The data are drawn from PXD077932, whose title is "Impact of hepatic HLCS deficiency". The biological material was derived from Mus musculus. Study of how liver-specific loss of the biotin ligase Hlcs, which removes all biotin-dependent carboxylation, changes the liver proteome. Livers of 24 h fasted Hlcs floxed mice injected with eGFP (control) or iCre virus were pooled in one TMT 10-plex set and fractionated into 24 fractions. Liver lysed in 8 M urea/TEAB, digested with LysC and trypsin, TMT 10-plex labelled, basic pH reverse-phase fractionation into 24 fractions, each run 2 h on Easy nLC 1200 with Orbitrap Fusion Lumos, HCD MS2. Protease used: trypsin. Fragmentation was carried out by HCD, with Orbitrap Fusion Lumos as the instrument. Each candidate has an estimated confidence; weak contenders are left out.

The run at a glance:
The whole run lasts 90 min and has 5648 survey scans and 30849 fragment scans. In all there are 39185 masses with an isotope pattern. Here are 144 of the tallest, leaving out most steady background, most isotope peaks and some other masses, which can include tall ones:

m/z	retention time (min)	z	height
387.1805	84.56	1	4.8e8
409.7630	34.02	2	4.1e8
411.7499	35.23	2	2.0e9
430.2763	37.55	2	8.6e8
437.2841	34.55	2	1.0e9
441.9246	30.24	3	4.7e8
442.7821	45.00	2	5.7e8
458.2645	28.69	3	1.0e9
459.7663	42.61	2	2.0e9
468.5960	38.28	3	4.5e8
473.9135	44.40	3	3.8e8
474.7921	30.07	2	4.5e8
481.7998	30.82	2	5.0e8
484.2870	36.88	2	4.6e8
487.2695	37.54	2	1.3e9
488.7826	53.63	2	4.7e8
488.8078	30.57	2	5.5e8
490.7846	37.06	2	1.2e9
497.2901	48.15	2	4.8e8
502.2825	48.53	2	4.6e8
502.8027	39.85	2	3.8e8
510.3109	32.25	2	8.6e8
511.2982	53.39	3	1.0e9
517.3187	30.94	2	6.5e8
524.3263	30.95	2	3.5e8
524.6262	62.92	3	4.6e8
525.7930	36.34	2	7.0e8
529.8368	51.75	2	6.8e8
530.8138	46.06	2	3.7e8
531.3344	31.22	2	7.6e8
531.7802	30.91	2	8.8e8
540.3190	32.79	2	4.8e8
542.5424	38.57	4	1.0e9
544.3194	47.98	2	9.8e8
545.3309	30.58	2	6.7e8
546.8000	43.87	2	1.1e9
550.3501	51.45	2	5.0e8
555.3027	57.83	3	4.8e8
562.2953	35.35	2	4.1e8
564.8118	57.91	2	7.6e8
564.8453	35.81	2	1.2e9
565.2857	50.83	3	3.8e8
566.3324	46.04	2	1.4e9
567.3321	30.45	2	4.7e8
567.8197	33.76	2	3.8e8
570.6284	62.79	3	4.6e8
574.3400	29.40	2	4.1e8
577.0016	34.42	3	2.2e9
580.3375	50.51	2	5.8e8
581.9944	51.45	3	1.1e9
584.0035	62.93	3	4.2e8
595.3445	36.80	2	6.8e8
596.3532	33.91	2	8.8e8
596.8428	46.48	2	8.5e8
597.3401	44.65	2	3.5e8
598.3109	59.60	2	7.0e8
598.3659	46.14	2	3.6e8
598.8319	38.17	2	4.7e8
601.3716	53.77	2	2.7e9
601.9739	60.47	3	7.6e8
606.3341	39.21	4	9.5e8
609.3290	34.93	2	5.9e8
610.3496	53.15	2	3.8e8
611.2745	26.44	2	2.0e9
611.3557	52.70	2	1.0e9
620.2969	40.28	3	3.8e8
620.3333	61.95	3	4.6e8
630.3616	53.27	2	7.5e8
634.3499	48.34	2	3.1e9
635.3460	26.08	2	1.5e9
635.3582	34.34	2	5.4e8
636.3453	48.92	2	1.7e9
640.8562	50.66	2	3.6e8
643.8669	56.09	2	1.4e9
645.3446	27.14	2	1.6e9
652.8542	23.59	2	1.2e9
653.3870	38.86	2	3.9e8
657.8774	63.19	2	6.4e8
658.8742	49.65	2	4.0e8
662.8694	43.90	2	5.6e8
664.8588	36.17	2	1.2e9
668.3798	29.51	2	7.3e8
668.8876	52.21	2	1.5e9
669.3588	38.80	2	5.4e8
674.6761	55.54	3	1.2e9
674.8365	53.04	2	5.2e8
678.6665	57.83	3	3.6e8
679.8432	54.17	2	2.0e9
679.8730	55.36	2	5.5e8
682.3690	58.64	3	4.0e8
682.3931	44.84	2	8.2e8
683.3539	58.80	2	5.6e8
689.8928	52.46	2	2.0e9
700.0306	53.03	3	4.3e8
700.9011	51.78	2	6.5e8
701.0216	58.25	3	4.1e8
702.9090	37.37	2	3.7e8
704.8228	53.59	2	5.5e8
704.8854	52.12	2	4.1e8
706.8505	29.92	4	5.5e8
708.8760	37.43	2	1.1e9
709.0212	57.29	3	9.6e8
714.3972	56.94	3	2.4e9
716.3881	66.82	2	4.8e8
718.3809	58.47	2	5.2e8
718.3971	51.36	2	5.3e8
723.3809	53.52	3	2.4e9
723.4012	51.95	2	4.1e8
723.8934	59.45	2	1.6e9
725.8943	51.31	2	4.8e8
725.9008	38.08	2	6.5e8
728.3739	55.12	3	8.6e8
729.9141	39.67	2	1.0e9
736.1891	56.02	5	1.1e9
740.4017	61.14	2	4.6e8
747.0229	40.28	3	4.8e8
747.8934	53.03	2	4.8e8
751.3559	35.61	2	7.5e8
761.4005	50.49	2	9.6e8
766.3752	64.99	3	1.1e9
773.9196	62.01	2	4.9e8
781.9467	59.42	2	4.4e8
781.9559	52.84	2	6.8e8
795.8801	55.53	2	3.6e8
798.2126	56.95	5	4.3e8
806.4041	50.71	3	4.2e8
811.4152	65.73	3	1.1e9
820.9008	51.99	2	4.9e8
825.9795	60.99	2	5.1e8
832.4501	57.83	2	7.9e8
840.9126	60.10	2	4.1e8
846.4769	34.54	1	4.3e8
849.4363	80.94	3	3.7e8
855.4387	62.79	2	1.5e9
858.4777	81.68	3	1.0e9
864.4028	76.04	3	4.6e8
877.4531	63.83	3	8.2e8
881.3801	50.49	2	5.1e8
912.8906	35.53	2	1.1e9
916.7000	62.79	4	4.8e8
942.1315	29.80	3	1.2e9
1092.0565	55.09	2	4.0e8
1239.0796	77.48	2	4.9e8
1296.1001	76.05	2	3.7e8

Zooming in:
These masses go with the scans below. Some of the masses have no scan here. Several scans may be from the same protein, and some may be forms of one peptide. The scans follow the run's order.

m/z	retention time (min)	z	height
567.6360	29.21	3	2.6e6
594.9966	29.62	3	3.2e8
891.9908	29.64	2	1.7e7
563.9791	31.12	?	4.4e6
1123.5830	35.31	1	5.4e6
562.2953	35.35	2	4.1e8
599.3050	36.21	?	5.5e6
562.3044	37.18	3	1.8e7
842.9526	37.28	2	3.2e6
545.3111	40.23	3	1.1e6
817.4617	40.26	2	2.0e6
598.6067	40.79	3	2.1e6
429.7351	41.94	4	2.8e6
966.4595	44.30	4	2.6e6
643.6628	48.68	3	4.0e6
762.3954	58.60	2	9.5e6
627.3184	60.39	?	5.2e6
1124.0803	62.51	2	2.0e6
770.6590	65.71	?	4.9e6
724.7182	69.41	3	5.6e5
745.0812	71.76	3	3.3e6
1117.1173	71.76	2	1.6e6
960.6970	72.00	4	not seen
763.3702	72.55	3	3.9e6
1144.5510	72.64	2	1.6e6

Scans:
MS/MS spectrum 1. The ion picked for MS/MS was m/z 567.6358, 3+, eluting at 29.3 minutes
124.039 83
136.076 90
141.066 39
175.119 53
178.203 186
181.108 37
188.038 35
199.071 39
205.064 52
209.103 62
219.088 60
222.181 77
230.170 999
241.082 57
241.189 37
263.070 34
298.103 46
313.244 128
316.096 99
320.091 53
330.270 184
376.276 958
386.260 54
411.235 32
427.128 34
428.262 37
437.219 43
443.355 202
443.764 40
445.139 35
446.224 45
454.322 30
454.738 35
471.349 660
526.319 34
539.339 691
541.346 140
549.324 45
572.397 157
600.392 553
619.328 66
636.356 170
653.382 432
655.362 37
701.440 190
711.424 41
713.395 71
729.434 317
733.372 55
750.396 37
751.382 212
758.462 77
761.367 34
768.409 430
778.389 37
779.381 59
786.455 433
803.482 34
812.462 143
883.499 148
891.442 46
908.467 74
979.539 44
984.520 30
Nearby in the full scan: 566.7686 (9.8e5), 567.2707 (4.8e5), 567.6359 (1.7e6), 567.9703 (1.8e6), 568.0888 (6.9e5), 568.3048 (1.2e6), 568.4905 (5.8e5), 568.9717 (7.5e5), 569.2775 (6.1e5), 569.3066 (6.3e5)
Proposed sequence: K(tmt)LEEGM(ox)DNYK(tmt)
Estimated probability: 0.80
Not ruled out: (tmt)-KLEEGM(ox)DNYK(tmt) (0.15)
From: Glutathione S-transferase omega-1 (Gsto1, O09131)
Ions assigned under the best match:
136.076 → immonium Y
205.064 → int(GM(ox))
230.170 → cleaved tag
263.070 → int(M(ox)D)
320.091 → int(GM(ox)D)
330.270 → a1
376.276 → y1
443.355 → a2
454.322 → b2-NH3
471.349 → b2
539.339 → y2
572.397 → a3
600.392 → b3
636.356 → y3-NH3
653.382 → y3
701.440 → a4
711.424 → b4-H2O
729.434 → b4
750.396 → y4-H2O
751.382 → y4-NH3
758.462 → a5
768.409 → y4
786.455 → b5
908.467 → y6-CH4SO
984.520 → b7-CH4SO

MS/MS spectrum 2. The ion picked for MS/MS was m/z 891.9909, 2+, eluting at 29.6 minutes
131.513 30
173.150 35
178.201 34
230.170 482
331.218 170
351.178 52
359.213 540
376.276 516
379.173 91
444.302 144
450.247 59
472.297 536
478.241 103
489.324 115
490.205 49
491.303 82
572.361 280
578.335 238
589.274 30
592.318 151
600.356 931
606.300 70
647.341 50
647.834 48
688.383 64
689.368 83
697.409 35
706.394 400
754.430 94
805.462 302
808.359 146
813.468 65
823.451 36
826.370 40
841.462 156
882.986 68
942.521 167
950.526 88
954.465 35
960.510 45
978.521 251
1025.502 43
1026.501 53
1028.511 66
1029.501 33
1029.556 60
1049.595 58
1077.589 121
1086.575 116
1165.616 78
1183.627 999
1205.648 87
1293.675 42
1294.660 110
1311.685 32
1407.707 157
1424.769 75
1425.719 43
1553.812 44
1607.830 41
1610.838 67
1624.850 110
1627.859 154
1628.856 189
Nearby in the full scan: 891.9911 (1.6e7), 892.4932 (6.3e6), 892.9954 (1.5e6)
Proposed sequence: (tmt)-ELQPGSHVQSDK(tmt)
Estimated probability: 0.99
From: Choline dehydrogenase, mitochondrial (Chdh, Q8BJ64)
Ions assigned:
230.170 → cleaved tag
331.218 → a1
359.213 → b1
376.276 → y1
379.173 → int(PGSH)
444.302 → a2
472.297 → b2
478.241 → int(PGSHV)
491.303 → y2
572.361 → a3
578.335 → y3
592.318 → y9++
600.356 → b3
606.300 → int(PGSHVQ)
647.341 → y10-H2O++
647.834 → y10-NH3++
688.383 → y4-H2O
689.368 → y4-NH3
697.409 → b4
706.394 → y4
754.430 → b5
805.462 → y5
813.468 → a6
823.451 → b6-H2O
841.462 → b6
882.986 → prec-H2O++
942.521 → y6
950.526 → a7
960.510 → b7-H2O
978.521 → b7
1029.556 → y7
1049.595 → a8
1077.589 → b8
1086.575 → y8
1165.616 → y9-H2O
1183.627 → y9
1205.648 → b9
1293.675 → y10-H2O
1294.660 → y10-NH3
1311.685 → y10
1407.707 → b11
1424.769 → y11

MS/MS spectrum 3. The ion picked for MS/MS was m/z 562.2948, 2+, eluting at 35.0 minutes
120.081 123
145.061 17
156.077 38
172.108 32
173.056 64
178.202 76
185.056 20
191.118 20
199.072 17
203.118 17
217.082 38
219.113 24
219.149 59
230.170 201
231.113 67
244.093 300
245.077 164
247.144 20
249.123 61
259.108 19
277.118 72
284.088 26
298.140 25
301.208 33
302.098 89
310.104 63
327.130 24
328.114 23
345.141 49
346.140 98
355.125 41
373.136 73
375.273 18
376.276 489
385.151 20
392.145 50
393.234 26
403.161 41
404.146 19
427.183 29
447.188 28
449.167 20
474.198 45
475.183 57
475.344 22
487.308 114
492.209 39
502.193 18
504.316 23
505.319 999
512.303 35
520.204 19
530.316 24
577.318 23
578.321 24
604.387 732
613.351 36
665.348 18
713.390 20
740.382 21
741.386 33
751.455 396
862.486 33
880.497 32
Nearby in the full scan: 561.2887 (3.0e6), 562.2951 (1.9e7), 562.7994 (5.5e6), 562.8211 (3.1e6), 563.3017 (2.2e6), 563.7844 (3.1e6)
Proposed sequence: AGDEFVEK(tmt)
Estimated probability: 0.99
From: Hydroxyacyl-coenzyme A dehydrogenase, mitochondrial (Hadh, Q61425)
Ions assigned:
120.081 → immonium F
145.061 → int(GD-CO)
173.056 → int(GD)
217.082 → int(DE-CO)
219.149 → int(FV-CO)
230.170 → cleaved tag
244.093 → b3
245.077 → int(DE)
247.144 → int(FV)
249.123 → int(EF-CO)
259.108 → int(EF-H2O)
277.118 → int(EF)
284.088 → int(GDE-H2O)
302.098 → int(GDE)
345.141 → a4
355.125 → b4-H2O
373.136 → b4
376.276 → y1
392.145 → int(DEF)
449.167 → int(GDEF)
487.308 → y2-H2O
492.209 → a5
502.193 → b5-H2O
505.319 → y2
520.204 → b5
604.387 → y3
751.455 → y4
862.486 → y5-H2O
880.497 → y5

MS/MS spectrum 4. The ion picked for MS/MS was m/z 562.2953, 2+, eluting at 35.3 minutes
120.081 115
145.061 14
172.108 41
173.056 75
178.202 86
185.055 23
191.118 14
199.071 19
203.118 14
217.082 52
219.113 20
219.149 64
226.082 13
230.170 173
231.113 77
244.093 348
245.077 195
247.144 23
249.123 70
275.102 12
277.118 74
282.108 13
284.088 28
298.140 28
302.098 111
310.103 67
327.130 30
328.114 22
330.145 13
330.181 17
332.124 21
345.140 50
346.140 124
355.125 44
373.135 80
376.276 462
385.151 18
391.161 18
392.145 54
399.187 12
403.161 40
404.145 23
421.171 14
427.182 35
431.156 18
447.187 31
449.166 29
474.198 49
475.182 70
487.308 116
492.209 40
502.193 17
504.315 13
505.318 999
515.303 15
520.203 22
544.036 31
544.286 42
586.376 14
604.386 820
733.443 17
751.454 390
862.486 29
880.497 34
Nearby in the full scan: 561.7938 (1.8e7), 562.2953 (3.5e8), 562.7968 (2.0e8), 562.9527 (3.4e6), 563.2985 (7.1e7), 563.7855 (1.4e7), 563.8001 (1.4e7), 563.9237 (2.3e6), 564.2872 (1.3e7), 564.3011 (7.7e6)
Same precursor as scan 3 and at about the same time. The peaks in common include that scan's b3, b4, b5, y1, y2, y3, y4 and y5.
Proposed sequence: AGDEFVEK(tmt)
Estimated probability: 0.99
From: Hydroxyacyl-coenzyme A dehydrogenase, mitochondrial (Hadh, Q61425)
Ions assigned:
120.081 → immonium F
145.061 → int(GD-CO)
173.056 → int(GD)
217.082 → int(DE-CO)
219.149 → int(FV-CO)
226.082 → b3-H2O
230.170 → cleaved tag
244.093 → b3
245.077 → int(DE)
247.144 → int(FV)
249.123 → int(EF-CO)
277.118 → int(EF)
284.088 → int(GDE-H2O)
302.098 → int(GDE)
345.140 → a4
355.125 → b4-H2O
373.135 → b4
376.276 → y1
392.145 → int(DEF)
449.166 → int(GDEF)
487.308 → y2-H2O
492.209 → a5
502.193 → b5-H2O
505.318 → y2
520.203 → b5
586.376 → y3-H2O
604.386 → y3
733.443 → y4-H2O
751.454 → y4
862.486 → y5-H2O
880.497 → y5

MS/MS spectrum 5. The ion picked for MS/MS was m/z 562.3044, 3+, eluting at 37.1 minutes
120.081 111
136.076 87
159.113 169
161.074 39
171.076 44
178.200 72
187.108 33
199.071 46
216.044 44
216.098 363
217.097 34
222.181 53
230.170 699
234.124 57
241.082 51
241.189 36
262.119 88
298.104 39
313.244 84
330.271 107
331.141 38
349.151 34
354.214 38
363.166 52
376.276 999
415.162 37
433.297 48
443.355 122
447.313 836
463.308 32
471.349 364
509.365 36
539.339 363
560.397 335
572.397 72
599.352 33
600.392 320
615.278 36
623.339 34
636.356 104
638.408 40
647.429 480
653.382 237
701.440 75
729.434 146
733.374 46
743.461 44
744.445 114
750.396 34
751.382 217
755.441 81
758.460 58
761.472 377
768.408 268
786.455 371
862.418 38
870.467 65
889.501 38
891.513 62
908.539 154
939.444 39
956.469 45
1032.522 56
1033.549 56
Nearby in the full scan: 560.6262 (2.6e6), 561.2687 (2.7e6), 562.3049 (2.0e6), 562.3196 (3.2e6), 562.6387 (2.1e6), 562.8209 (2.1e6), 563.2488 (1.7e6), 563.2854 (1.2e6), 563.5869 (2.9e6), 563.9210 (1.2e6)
Proposed sequence: K(tmt)LEEGMDNYK(tmt)
Estimated probability: 0.95
From: Glutathione S-transferase omega-1 (Gsto1, O09131)
Ions assigned:
136.076 → immonium Y
230.170 → cleaved tag
330.271 → a1
376.276 → y1
443.355 → a2
471.349 → b2
539.339 → y2
572.397 → a3
600.392 → b3
636.356 → y3-NH3
653.382 → y3
701.440 → a4
729.434 → b4
750.396 → y4-H2O
751.382 → y4-NH3
758.460 → a5
768.408 → y4
786.455 → b5
939.444 → y6-NH3
956.469 → y6
1032.522 → b7

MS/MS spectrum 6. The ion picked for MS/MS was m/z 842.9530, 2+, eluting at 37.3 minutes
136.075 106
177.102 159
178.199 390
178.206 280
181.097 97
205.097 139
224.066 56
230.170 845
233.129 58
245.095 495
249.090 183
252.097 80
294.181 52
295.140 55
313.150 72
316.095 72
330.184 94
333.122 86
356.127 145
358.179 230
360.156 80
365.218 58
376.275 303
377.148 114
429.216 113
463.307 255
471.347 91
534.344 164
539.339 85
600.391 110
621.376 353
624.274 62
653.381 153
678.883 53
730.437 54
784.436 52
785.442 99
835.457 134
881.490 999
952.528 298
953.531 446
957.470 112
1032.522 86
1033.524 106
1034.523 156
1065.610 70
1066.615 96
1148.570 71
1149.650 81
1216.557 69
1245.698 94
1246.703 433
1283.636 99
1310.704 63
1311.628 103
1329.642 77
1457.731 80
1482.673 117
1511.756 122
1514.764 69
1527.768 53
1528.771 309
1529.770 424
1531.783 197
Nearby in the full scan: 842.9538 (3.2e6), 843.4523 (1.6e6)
The same neutral mass as scan 5, at another charge and at about the same time. Shared peaks include that scan's b2, b3, b7, y1, y2 and y3.
Proposed sequence: K(tmt)LEEGMDNYK(tmt)
Estimated probability: 0.60
Not ruled out: (tmt)-KLEEGMDNYK(tmt) (0.10); something unlisted (0.30)
From: Glutathione S-transferase omega-1 (Gsto1, O09131), if the peptide is right
Ions assigned under the best match:
136.075 → immonium Y
230.170 → cleaved tag
376.275 → y1
471.347 → b2
539.339 → y2
600.391 → b3
653.381 → y3
1032.522 → b7
1033.524 → b7 13C

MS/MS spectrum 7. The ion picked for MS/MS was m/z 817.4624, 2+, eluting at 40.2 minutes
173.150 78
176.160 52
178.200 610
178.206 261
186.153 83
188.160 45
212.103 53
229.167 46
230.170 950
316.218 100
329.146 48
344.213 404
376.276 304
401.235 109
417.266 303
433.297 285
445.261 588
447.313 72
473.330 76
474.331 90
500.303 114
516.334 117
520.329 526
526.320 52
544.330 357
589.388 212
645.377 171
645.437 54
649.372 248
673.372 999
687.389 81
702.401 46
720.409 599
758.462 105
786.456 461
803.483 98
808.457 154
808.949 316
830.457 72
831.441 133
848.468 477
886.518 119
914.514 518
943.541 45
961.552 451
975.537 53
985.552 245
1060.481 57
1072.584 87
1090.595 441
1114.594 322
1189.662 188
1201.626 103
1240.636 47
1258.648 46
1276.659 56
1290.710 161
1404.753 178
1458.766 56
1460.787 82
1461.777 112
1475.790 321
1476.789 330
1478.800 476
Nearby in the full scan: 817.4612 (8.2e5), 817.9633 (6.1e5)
Proposed sequence: (tmt)-NTVELQAESGK(tmt)
Estimated probability: 0.99
From: Protein phosphatase 1G (Ppm1g, Q61074)
Ions assigned:
230.170 → cleaved tag
316.218 → a1
329.146 → int(QAE)
344.213 → b1
376.276 → y1
417.266 → a2
433.297 → y2
445.261 → b2
516.334 → a3
520.329 → y3
526.320 → b3-H2O
544.330 → b3
645.377 → a4
649.372 → y4
673.372 → b4
702.401 → y5-H2O
720.409 → y5
758.462 → a5
786.456 → b5
808.457 → prec-H2O++
808.949 → prec-NH3++
830.457 → y6-H2O
831.441 → y6-NH3
848.468 → y6
886.518 → a6
914.514 → b6
943.541 → y7-H2O
961.552 → y7
985.552 → b7
1072.584 → y8-H2O
1090.595 → y8
1114.594 → b8
1189.662 → y9
1201.626 → b9
1240.636 → b10-H2O
1258.648 → b10
1290.710 → y10

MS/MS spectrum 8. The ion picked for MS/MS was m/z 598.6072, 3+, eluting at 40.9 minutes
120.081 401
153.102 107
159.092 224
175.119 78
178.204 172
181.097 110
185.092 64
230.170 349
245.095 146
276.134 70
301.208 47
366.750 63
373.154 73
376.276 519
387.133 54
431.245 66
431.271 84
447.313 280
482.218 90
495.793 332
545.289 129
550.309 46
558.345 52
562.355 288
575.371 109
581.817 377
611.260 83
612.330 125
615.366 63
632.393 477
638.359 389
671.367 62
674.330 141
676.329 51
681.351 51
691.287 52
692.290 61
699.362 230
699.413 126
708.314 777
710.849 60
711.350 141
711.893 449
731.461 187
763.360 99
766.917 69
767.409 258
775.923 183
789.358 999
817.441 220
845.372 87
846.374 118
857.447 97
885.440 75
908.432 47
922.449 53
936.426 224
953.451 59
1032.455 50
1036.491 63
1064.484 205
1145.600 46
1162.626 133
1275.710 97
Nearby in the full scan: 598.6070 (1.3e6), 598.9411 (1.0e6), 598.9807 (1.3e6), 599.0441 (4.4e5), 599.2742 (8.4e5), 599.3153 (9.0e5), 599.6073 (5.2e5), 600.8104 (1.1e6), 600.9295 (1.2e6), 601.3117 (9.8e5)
Proposed sequence: (tmt)-AM(ox)NNSWHPEC(cam)FR
Estimated probability: 0.99
From: LIM and senescent cell antigen-like-containing domain protein 1 (Lims1, Q99JW4)
Ions assigned:
120.081 → immonium F
159.092 → immonium W
175.119 → y1
230.170 → cleaved tag
301.208 → b1
482.218 → y3
611.260 → y4
612.330 → b4-CH4SO
676.329 → b4
691.287 → y5-NH3
699.362 → b5-CH4SO
708.314 → y5
763.360 → b5
845.372 → y6
885.440 → b6-CH4SO

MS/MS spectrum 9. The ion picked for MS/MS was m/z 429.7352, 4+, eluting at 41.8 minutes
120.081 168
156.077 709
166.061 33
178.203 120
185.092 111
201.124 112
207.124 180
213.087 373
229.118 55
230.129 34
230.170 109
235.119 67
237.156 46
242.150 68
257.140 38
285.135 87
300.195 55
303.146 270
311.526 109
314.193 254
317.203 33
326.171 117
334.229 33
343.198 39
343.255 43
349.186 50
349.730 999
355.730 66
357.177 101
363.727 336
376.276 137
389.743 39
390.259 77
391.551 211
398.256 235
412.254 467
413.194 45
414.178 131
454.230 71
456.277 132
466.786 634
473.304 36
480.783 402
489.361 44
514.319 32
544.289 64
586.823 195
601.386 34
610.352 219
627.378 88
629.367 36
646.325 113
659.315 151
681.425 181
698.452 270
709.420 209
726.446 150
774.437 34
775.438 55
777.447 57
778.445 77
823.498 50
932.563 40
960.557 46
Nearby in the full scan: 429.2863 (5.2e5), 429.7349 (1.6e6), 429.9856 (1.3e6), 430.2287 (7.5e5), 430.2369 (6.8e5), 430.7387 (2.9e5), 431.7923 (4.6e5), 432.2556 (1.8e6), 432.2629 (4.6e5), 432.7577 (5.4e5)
Proposed sequence: (tmt)-SRPGVPHPDIQFH
Estimated probability: 0.99
From: Choline dehydrogenase, mitochondrial (Chdh, Q8BJ64)
Ions assigned:
120.081 → immonium F
156.077 → y1
185.092 → int(PD-CO)
201.124 → int(DI-CO)
207.124 → int(PH-CO)
213.087 → int(PD)
229.118 → int(DI)
230.170 → cleaved tag
235.119 → int(PH)
237.156 → b2++
242.150 → int(IQ)
285.135 → y2-H2O
303.146 → y2
314.193 → b4++
317.203 → b1
326.171 → int(PDI)
357.177 → int(DIQ)
363.727 → b5++
391.551 → b9+++
412.254 → b6++
413.194 → y3-H2O
414.178 → y3-NH3
454.230 → int(PDIQ)
456.277 → b2-NH3
473.304 → b2
480.783 → b7++
544.289 → y4
586.823 → b9++
610.352 → b4-NH3
627.378 → b4
659.315 → y5
698.452 → a5
709.420 → b5-NH3
726.446 → b5
823.498 → b6
932.563 → a7
960.557 → b7

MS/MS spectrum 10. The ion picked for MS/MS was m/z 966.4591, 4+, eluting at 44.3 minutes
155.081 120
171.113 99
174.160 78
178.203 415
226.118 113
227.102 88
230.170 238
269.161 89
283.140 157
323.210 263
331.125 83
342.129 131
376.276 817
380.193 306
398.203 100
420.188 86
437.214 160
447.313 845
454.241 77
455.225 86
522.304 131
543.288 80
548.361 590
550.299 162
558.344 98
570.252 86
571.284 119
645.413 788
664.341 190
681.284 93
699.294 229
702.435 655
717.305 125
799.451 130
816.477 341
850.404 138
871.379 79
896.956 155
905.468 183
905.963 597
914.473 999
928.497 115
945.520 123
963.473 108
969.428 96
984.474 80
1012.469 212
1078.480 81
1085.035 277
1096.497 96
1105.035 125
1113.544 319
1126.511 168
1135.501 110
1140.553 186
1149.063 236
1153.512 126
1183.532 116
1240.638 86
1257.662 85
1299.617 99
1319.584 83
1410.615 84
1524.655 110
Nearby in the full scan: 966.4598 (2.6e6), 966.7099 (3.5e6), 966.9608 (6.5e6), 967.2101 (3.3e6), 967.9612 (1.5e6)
Proposed sequence: SGIGTGDEPGPQGLNGEAGPEDPSRETPSQENGPTAK(tmt)
Estimated probability: 0.90
From: Protein phosphatase 1G (Ppm1g, Q61074)
Ions assigned:
155.081 → int(PG)
171.113 → int(GI)
226.118 → int(PQ)
227.102 → int(EP)
230.170 → cleaved tag
283.140 → int(GPQ)
323.210 → y4++
331.125 → int(GTGD)
342.129 → int(DEP)
376.276 → y1
380.193 → int(PGPQ)
398.203 → b5-H2O
437.214 → int(PGPQG)
447.313 → y2
455.225 → b6-H2O
548.361 → y3
550.299 → int(PGPQGL)
570.252 → b7-H2O
571.284 → int(PSRET)
645.413 → y4
699.294 → b8-H2O
702.435 → y5
717.305 → b8
799.451 → y6-NH3
816.477 → y6
871.379 → b10
905.468 → y15-H2O++
905.963 → y15-NH3++
914.473 → y15++
928.497 → y7-NH3
945.520 → y7
963.473 → y16-NH3++
1078.480 → b12-H2O
1085.035 → y18++
1096.497 → b12
1105.035 → y19-NH3++
1113.544 → y19++
1135.501 → b13-H2O
1140.553 → y20-NH3++
1149.063 → y20++
1153.512 → b13
1240.638 → y10-NH3
1257.662 → y10

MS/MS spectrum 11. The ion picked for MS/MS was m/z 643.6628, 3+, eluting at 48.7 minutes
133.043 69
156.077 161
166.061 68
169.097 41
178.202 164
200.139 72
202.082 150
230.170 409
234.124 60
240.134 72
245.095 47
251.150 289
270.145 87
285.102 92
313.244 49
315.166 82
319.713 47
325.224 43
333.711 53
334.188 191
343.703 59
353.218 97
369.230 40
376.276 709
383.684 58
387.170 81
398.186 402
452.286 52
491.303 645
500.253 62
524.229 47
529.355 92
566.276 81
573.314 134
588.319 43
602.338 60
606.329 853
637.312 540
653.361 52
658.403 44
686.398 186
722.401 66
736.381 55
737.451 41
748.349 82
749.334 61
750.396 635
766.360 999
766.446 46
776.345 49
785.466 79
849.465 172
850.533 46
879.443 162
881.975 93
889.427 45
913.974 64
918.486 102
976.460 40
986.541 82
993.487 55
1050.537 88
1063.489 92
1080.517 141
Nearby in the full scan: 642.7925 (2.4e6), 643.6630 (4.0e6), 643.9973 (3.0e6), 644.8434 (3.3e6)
Proposed sequence: IHM(ox)PAALVSNLC(cam)DDK(tmt)
Estimated probability: 0.99
From: Choline dehydrogenase, mitochondrial (Chdh, Q8BJ64)
Ions assigned:
133.043 → immonium C(cam)
169.097 → int(PA)
202.082 → int(SN)
230.170 → cleaved tag
240.134 → int(PAA)
245.095 → int(M(ox)P)
251.150 → b2
285.102 → int(HM(ox))
315.166 → int(SNL)
334.188 → b3-CH4SO
353.218 → int(PAAL)
376.276 → y1
383.684 → y4++
387.170 → int(M(ox)PAA)
398.186 → b3
452.286 → int(PAALV)
491.303 → y2
566.276 → b5
573.314 → b11-H2O++
588.319 → y3-H2O
606.329 → y3
637.312 → b6
686.398 → b7-CH4SO
722.401 → a7
748.349 → y4-H2O
749.334 → y4-NH3
750.396 → b7
766.360 → y4
785.466 → b8-CH4SO
849.465 → b8
879.443 → y5
918.486 → b9-H2O
976.460 → y6-NH3
986.541 → b10-CH4SO
993.487 → y6
1050.537 → b10
1063.489 → y7-NH3
1080.517 → y7

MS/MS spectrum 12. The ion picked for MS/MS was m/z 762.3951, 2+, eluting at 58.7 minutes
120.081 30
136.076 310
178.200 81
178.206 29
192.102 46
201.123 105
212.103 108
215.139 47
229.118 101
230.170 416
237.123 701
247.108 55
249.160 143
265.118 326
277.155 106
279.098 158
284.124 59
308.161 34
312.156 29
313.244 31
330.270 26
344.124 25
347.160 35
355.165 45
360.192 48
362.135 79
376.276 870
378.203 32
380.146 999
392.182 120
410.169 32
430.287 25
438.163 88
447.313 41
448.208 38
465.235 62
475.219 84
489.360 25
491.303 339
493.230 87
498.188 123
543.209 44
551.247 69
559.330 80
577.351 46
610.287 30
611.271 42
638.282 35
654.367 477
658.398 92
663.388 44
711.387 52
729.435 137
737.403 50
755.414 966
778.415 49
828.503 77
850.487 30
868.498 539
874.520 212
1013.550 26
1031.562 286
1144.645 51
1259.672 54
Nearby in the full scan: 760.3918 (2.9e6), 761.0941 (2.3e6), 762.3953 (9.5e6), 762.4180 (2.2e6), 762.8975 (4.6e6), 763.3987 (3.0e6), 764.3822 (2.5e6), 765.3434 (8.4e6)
Proposed sequence: TYDLYITYDK(tmt)
Estimated probability: 0.99
From: Ubiquitin-like-conjugating enzyme ATG3 (Atg3, Q9CPX6)
Ions assigned:
136.076 → immonium Y
201.123 → int(DL-CO)
215.139 → int(IT)
229.118 → int(DL)
230.170 → cleaved tag
237.123 → a2
247.108 → b2-H2O
249.160 → int(LY-CO)
265.118 → b2
277.155 → int(LY)
279.098 → int(YD)
360.192 → int(YIT-H2O)
362.135 → b3-H2O
376.276 → y1
378.203 → int(YIT)
380.146 → b3
392.182 → int(YDL)
465.235 → a4
475.219 → b4-H2O
491.303 → y2
493.230 → b4
638.282 → b5-H2O
654.367 → y3
737.403 → y4-H2O
755.414 → y4
850.487 → y5-H2O
868.498 → y5
1013.550 → y6-H2O
1031.562 → y6
1144.645 → y7
1259.672 → y8

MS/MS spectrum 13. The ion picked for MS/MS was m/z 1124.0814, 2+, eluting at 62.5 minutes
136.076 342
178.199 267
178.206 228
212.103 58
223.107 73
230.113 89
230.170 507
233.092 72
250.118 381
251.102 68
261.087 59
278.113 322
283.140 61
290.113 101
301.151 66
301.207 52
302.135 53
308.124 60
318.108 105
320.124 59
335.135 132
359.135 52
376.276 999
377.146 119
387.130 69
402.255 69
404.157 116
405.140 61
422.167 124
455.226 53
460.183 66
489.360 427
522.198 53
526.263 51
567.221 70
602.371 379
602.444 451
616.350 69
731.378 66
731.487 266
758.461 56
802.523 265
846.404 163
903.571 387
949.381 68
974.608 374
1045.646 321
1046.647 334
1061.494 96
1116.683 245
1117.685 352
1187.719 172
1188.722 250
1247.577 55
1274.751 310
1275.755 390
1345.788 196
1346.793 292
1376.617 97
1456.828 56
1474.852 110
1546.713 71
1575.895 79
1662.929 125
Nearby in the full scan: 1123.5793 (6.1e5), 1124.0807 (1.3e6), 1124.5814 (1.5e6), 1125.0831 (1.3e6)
Proposed sequence: (tmt)-ATVDDDASGWELGVPEK(tmt)
Estimated probability: 0.99
From: N-alpha-acetyltransferase 35, NatC auxiliary subunit (Naa35, Q6PHQ8)
Ions assigned:
230.170 → cleaved tag
301.207 → b1
376.276 → y1
402.255 → b2
602.371 → y3
616.350 → b4
731.378 → b5
758.461 → y5
846.404 → b6
1061.494 → b9
1247.577 → b10
1376.617 → b11
1546.713 → b13

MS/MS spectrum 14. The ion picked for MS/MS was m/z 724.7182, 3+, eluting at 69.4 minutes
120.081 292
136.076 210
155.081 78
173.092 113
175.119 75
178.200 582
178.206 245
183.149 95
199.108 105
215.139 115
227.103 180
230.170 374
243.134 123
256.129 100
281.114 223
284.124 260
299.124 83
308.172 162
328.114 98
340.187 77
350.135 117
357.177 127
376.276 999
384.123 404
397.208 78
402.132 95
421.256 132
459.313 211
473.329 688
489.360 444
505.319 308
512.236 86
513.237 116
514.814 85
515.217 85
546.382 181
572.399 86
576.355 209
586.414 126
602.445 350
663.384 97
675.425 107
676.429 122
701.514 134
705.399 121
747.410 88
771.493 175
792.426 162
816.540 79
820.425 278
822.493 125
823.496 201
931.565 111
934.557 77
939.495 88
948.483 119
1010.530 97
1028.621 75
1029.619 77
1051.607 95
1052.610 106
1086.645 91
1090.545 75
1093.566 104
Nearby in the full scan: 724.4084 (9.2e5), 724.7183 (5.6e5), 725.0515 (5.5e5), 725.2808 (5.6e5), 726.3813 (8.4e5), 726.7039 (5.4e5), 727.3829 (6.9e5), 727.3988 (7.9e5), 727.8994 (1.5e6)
Proposed sequence: LGHILEEFATLQDEAEK(tmt)
Estimated probability: 0.99
From: N-alpha-acetyltransferase 35, NatC auxiliary subunit (Naa35, Q6PHQ8)
Ions assigned:
120.081 → immonium F
230.170 → cleaved tag
308.172 → b3
357.177 → int(LQD)
376.276 → y1
421.256 → b4
505.319 → y2
576.355 → y3
663.384 → b6
705.399 → y4
792.426 → b7
820.425 → y5
939.495 → b8
948.483 → y6
1010.530 → b9
1093.566 → b10-H2O

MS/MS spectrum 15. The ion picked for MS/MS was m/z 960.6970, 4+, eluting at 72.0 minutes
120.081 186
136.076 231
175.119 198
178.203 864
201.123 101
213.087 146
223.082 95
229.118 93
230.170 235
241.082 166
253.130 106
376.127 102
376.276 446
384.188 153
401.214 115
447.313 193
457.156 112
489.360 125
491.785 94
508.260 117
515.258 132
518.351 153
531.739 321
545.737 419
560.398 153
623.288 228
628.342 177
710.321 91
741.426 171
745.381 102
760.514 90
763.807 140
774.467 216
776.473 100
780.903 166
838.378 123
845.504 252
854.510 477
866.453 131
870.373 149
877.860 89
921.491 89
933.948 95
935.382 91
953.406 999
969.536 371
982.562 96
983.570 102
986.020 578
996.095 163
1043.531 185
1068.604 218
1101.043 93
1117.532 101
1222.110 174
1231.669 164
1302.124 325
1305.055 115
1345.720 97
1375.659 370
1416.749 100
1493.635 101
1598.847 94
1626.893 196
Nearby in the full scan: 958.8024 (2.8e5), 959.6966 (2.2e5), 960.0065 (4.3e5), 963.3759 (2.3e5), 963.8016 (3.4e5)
Proposed sequence: (tmt)-YDDSQDHFC(cam)ELDDERSPAAQYVDLLLNPER
Estimated probability: 0.99
From: ERO1-like protein beta (Ero1b, Q8R2E9)
Ions assigned:
120.081 → immonium F
136.076 → immonium Y
175.119 → y1
201.123 → int(LD-CO)
229.118 → int(LD)
230.170 → cleaved tag
384.188 → y3-NH3
401.214 → y3
508.260 → b2
515.258 → y4
545.737 → b7++
623.288 → b3
628.342 → y5
710.321 → b4
741.426 → y6
763.807 → b10++
838.378 → b5
854.510 → y7
870.373 → b20+++
877.860 → b12++
921.491 → y16++
935.382 → b13++
953.406 → b6
969.536 → y8
986.020 → y17++
996.095 → b23+++
1043.531 → y18++
1068.604 → y9
1101.043 → y19++
1222.110 → y21++
1231.669 → y10
1302.124 → y22++
1305.055 → b20++
1375.659 → y23++
1493.635 → b23++
1598.847 → y14

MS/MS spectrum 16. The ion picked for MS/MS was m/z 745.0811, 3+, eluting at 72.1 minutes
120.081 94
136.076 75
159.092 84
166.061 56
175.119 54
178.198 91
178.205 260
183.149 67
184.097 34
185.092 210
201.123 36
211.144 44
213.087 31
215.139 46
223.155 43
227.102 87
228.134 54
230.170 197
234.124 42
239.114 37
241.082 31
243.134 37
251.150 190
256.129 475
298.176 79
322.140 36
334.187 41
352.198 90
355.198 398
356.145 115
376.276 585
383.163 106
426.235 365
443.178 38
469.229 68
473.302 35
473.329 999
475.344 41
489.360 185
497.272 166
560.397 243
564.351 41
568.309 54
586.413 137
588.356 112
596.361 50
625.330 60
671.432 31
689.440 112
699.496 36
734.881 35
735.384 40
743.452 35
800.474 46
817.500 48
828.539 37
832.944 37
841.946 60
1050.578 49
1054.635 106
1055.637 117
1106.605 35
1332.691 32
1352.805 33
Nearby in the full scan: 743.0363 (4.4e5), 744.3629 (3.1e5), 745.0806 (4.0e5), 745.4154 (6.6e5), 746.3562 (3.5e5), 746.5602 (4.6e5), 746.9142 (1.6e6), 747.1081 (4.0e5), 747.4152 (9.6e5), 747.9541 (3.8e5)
Proposed sequence: (ac)-AAAVAAAGAGEPLSPEELLPK(tmt)
Estimated probability: 0.99
From: Mitochondrial import receptor subunit TOM22 homolog (Tomm22, Q9CPQ3)
Ions assigned:
183.149 → int(PL-CO)
185.092 → b2
201.123 → int(LS)
211.144 → int(PL)
215.139 → int(EL-CO)
227.102 → int(EP)
228.134 → a3
230.170 → cleaved tag
243.134 → int(EL)
256.129 → b3
298.176 → int(PLS)
355.198 → b4
356.145 → int(PEE)
376.276 → y1
426.235 → b5
443.178 → int(SPEE)
469.229 → int(PEEL)
473.329 → y2
497.272 → b6
568.309 → b7
586.413 → y3
625.330 → b8
699.496 → y4
735.384 → b10-H2O
828.539 → y5
1054.635 → y7
1055.637 → y7 13C

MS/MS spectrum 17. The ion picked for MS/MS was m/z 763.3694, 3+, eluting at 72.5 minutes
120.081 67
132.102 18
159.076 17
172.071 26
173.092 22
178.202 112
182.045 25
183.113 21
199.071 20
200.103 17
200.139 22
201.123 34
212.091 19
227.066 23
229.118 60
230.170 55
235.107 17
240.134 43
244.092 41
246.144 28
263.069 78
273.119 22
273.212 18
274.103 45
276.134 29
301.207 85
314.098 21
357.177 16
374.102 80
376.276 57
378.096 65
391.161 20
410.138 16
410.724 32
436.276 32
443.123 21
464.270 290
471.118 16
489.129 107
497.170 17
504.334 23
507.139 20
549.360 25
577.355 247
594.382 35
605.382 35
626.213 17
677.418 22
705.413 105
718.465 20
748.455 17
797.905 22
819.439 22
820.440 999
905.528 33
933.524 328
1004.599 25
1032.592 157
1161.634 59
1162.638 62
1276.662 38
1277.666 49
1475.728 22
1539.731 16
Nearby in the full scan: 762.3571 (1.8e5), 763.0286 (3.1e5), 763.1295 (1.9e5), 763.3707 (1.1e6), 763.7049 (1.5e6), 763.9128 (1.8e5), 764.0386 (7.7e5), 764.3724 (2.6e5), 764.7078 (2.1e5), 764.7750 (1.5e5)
Proposed sequence: (tmt)-AYLQDLVEDM(ox)DFQATGNI
Estimated probability: 0.99
From: Interferon regulatory factor 3 (Irf3, P70671)
Ions assigned:
120.081 → immonium F
132.102 → y1
159.076 → int(TG)
172.071 → int(GN)
173.092 → int(AT)
200.103 → int(QA)
229.118 → y2-NH3
230.170 → cleaved tag
244.092 → int(QD)
246.144 → y2
263.069 → int(DM(ox))
273.119 → int(TGN)
273.212 → a1
276.134 → int(FQ)
301.207 → b1
357.177 → int(LQD)
378.096 → int(DM(ox)D)
391.161 → int(DFQ)
410.138 → int(M(ox)DF)
436.276 → a2
464.270 → b2
507.139 → int(EDM(ox)D)
549.360 → a3
577.355 → b3
677.418 → a4
705.413 → b4
820.440 → b5
905.528 → a6
933.524 → b6
1004.599 → a7
1032.592 → b7
1161.634 → b8
1162.638 → b8 13C
1276.662 → b9
1277.666 → b9 13C

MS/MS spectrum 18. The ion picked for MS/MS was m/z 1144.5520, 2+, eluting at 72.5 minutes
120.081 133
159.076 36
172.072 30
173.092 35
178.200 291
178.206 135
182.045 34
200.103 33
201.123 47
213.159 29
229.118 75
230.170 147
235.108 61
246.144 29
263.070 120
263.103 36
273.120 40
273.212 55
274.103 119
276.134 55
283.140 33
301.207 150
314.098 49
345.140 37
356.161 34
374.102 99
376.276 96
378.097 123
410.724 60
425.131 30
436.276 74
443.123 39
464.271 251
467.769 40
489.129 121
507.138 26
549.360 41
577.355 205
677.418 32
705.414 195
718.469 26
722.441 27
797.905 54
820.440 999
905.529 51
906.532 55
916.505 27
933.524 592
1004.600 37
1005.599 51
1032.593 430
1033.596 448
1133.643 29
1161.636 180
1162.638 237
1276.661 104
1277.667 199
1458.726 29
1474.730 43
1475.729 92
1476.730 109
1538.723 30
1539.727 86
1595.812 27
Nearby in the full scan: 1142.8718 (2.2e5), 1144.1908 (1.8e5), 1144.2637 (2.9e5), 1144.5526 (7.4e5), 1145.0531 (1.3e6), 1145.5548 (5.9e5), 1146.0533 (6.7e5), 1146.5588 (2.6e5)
Same neutral mass as scan 17, at another charge and at about the same time. The peaks in common include that scan's b3, b4, b5, b6, b7, b8, b9 and y2.
Proposed sequence: (tmt)-AYLQDLVEDM(ox)DFQATGNI
Estimated probability: 0.99
From: Interferon regulatory factor 3 (Irf3, P70671)
Ions assigned:
120.081 → immonium F
159.076 → int(TG)
172.072 → int(GN)
173.092 → int(AT)
200.103 → int(QA)
213.159 → int(LV)
229.118 → y2-NH3
230.170 → cleaved tag
235.108 → int(DF-CO)
246.144 → y2
263.070 → int(DM(ox))
263.103 → int(DF)
273.120 → int(TGN)
273.212 → a1
276.134 → int(FQ)
301.207 → b1
378.097 → int(DM(ox)D)
436.276 → a2
464.271 → b2
507.138 → int(EDM(ox)D)
549.360 → a3
577.355 → b3
677.418 → a4
705.414 → b4
820.440 → b5
905.529 → a6
906.532 → a6 13C
916.505 → b6-NH3
933.524 → b6
1004.600 → a7
1032.593 → b7
1033.596 → b7 13C
1133.643 → a8
1161.636 → b8
1162.638 → b8 13C
1276.661 → b9
1474.730 → b11-CH4SO
1538.723 → b11

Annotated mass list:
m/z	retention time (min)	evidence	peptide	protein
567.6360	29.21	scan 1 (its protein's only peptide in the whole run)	K(tmt)LEEGM(ox)DNYK(tmt) (site uncertain)	Gsto1 (rests on one peptide)
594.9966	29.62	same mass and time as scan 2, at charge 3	(tmt)-ELQPGSHVQSDK(tmt)	Chdh
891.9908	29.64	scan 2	(tmt)-ELQPGSHVQSDK(tmt)	Chdh
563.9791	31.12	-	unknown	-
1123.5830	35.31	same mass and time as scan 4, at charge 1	AGDEFVEK(tmt)	Hadh
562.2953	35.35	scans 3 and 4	AGDEFVEK(tmt)	Hadh
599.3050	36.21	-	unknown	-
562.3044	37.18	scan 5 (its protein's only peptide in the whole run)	K(tmt)LEEGMDNYK(tmt)	Gsto1 (rests on one peptide)
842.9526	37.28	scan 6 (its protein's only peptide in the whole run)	K(tmt)LEEGMDNYK(tmt) (uncertain)	Gsto1, if the peptide is right (rests on one peptide)
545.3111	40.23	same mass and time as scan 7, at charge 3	(tmt)-NTVELQAESGK(tmt)	Ppm1g
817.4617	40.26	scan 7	(tmt)-NTVELQAESGK(tmt)	Ppm1g
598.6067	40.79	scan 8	(tmt)-AM(ox)NNSWHPEC(cam)FR	Lims1
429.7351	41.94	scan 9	(tmt)-SRPGVPHPDIQFH	Chdh
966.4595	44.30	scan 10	SGIGTGDEPGPQGLNGEAGPEDPSRETPSQENGPTAK(tmt)	Ppm1g
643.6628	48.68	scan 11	IHM(ox)PAALVSNLC(cam)DDK(tmt)	Chdh
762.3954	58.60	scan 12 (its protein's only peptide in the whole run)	TYDLYITYDK(tmt)	Atg3 (rests on one peptide)
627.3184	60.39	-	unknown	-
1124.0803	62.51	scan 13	(tmt)-ATVDDDASGWELGVPEK(tmt)	Naa35
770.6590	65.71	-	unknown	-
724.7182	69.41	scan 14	LGHILEEFATLQDEAEK(tmt)	Naa35
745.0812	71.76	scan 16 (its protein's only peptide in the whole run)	(ac)-AAAVAAAGAGEPLSPEELLPK(tmt)	Tomm22 (rests on one peptide)
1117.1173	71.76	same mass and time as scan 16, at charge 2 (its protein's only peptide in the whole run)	(ac)-AAAVAAAGAGEPLSPEELLPK(tmt)	Tomm22 (rests on one peptide)
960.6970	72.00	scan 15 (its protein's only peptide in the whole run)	(tmt)-YDDSQDHFC(cam)ELDDERSPAAQYVDLLLNPER	Ero1b (rests on one peptide)
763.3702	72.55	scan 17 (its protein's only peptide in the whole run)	(tmt)-AYLQDLVEDM(ox)DFQATGNI	Irf3 (rests on one peptide)
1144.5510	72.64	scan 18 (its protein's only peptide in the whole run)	(tmt)-AYLQDLVEDM(ox)DFQATGNI	Irf3 (rests on one peptide)

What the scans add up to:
- Scans 2, 9 and 11: 3 peptides of Choline dehydrogenase, mitochondrial (Chdh, Q8BJ64). These scans cover residues 90-104, 391-403 and 487-498 of its 596 residues.
- Scans 7 and 10: 2 peptides of Protein phosphatase 1G (Ppm1g, Q61074). These scans cover residues 173-209 and 506-516 of its 542 residues.
- Scans 13 and 14: 2 peptides of N-alpha-acetyltransferase 35, NatC auxiliary subunit (Naa35, Q6PHQ8). These scans cover residues 5-21 and 450-466 of its 725 residues.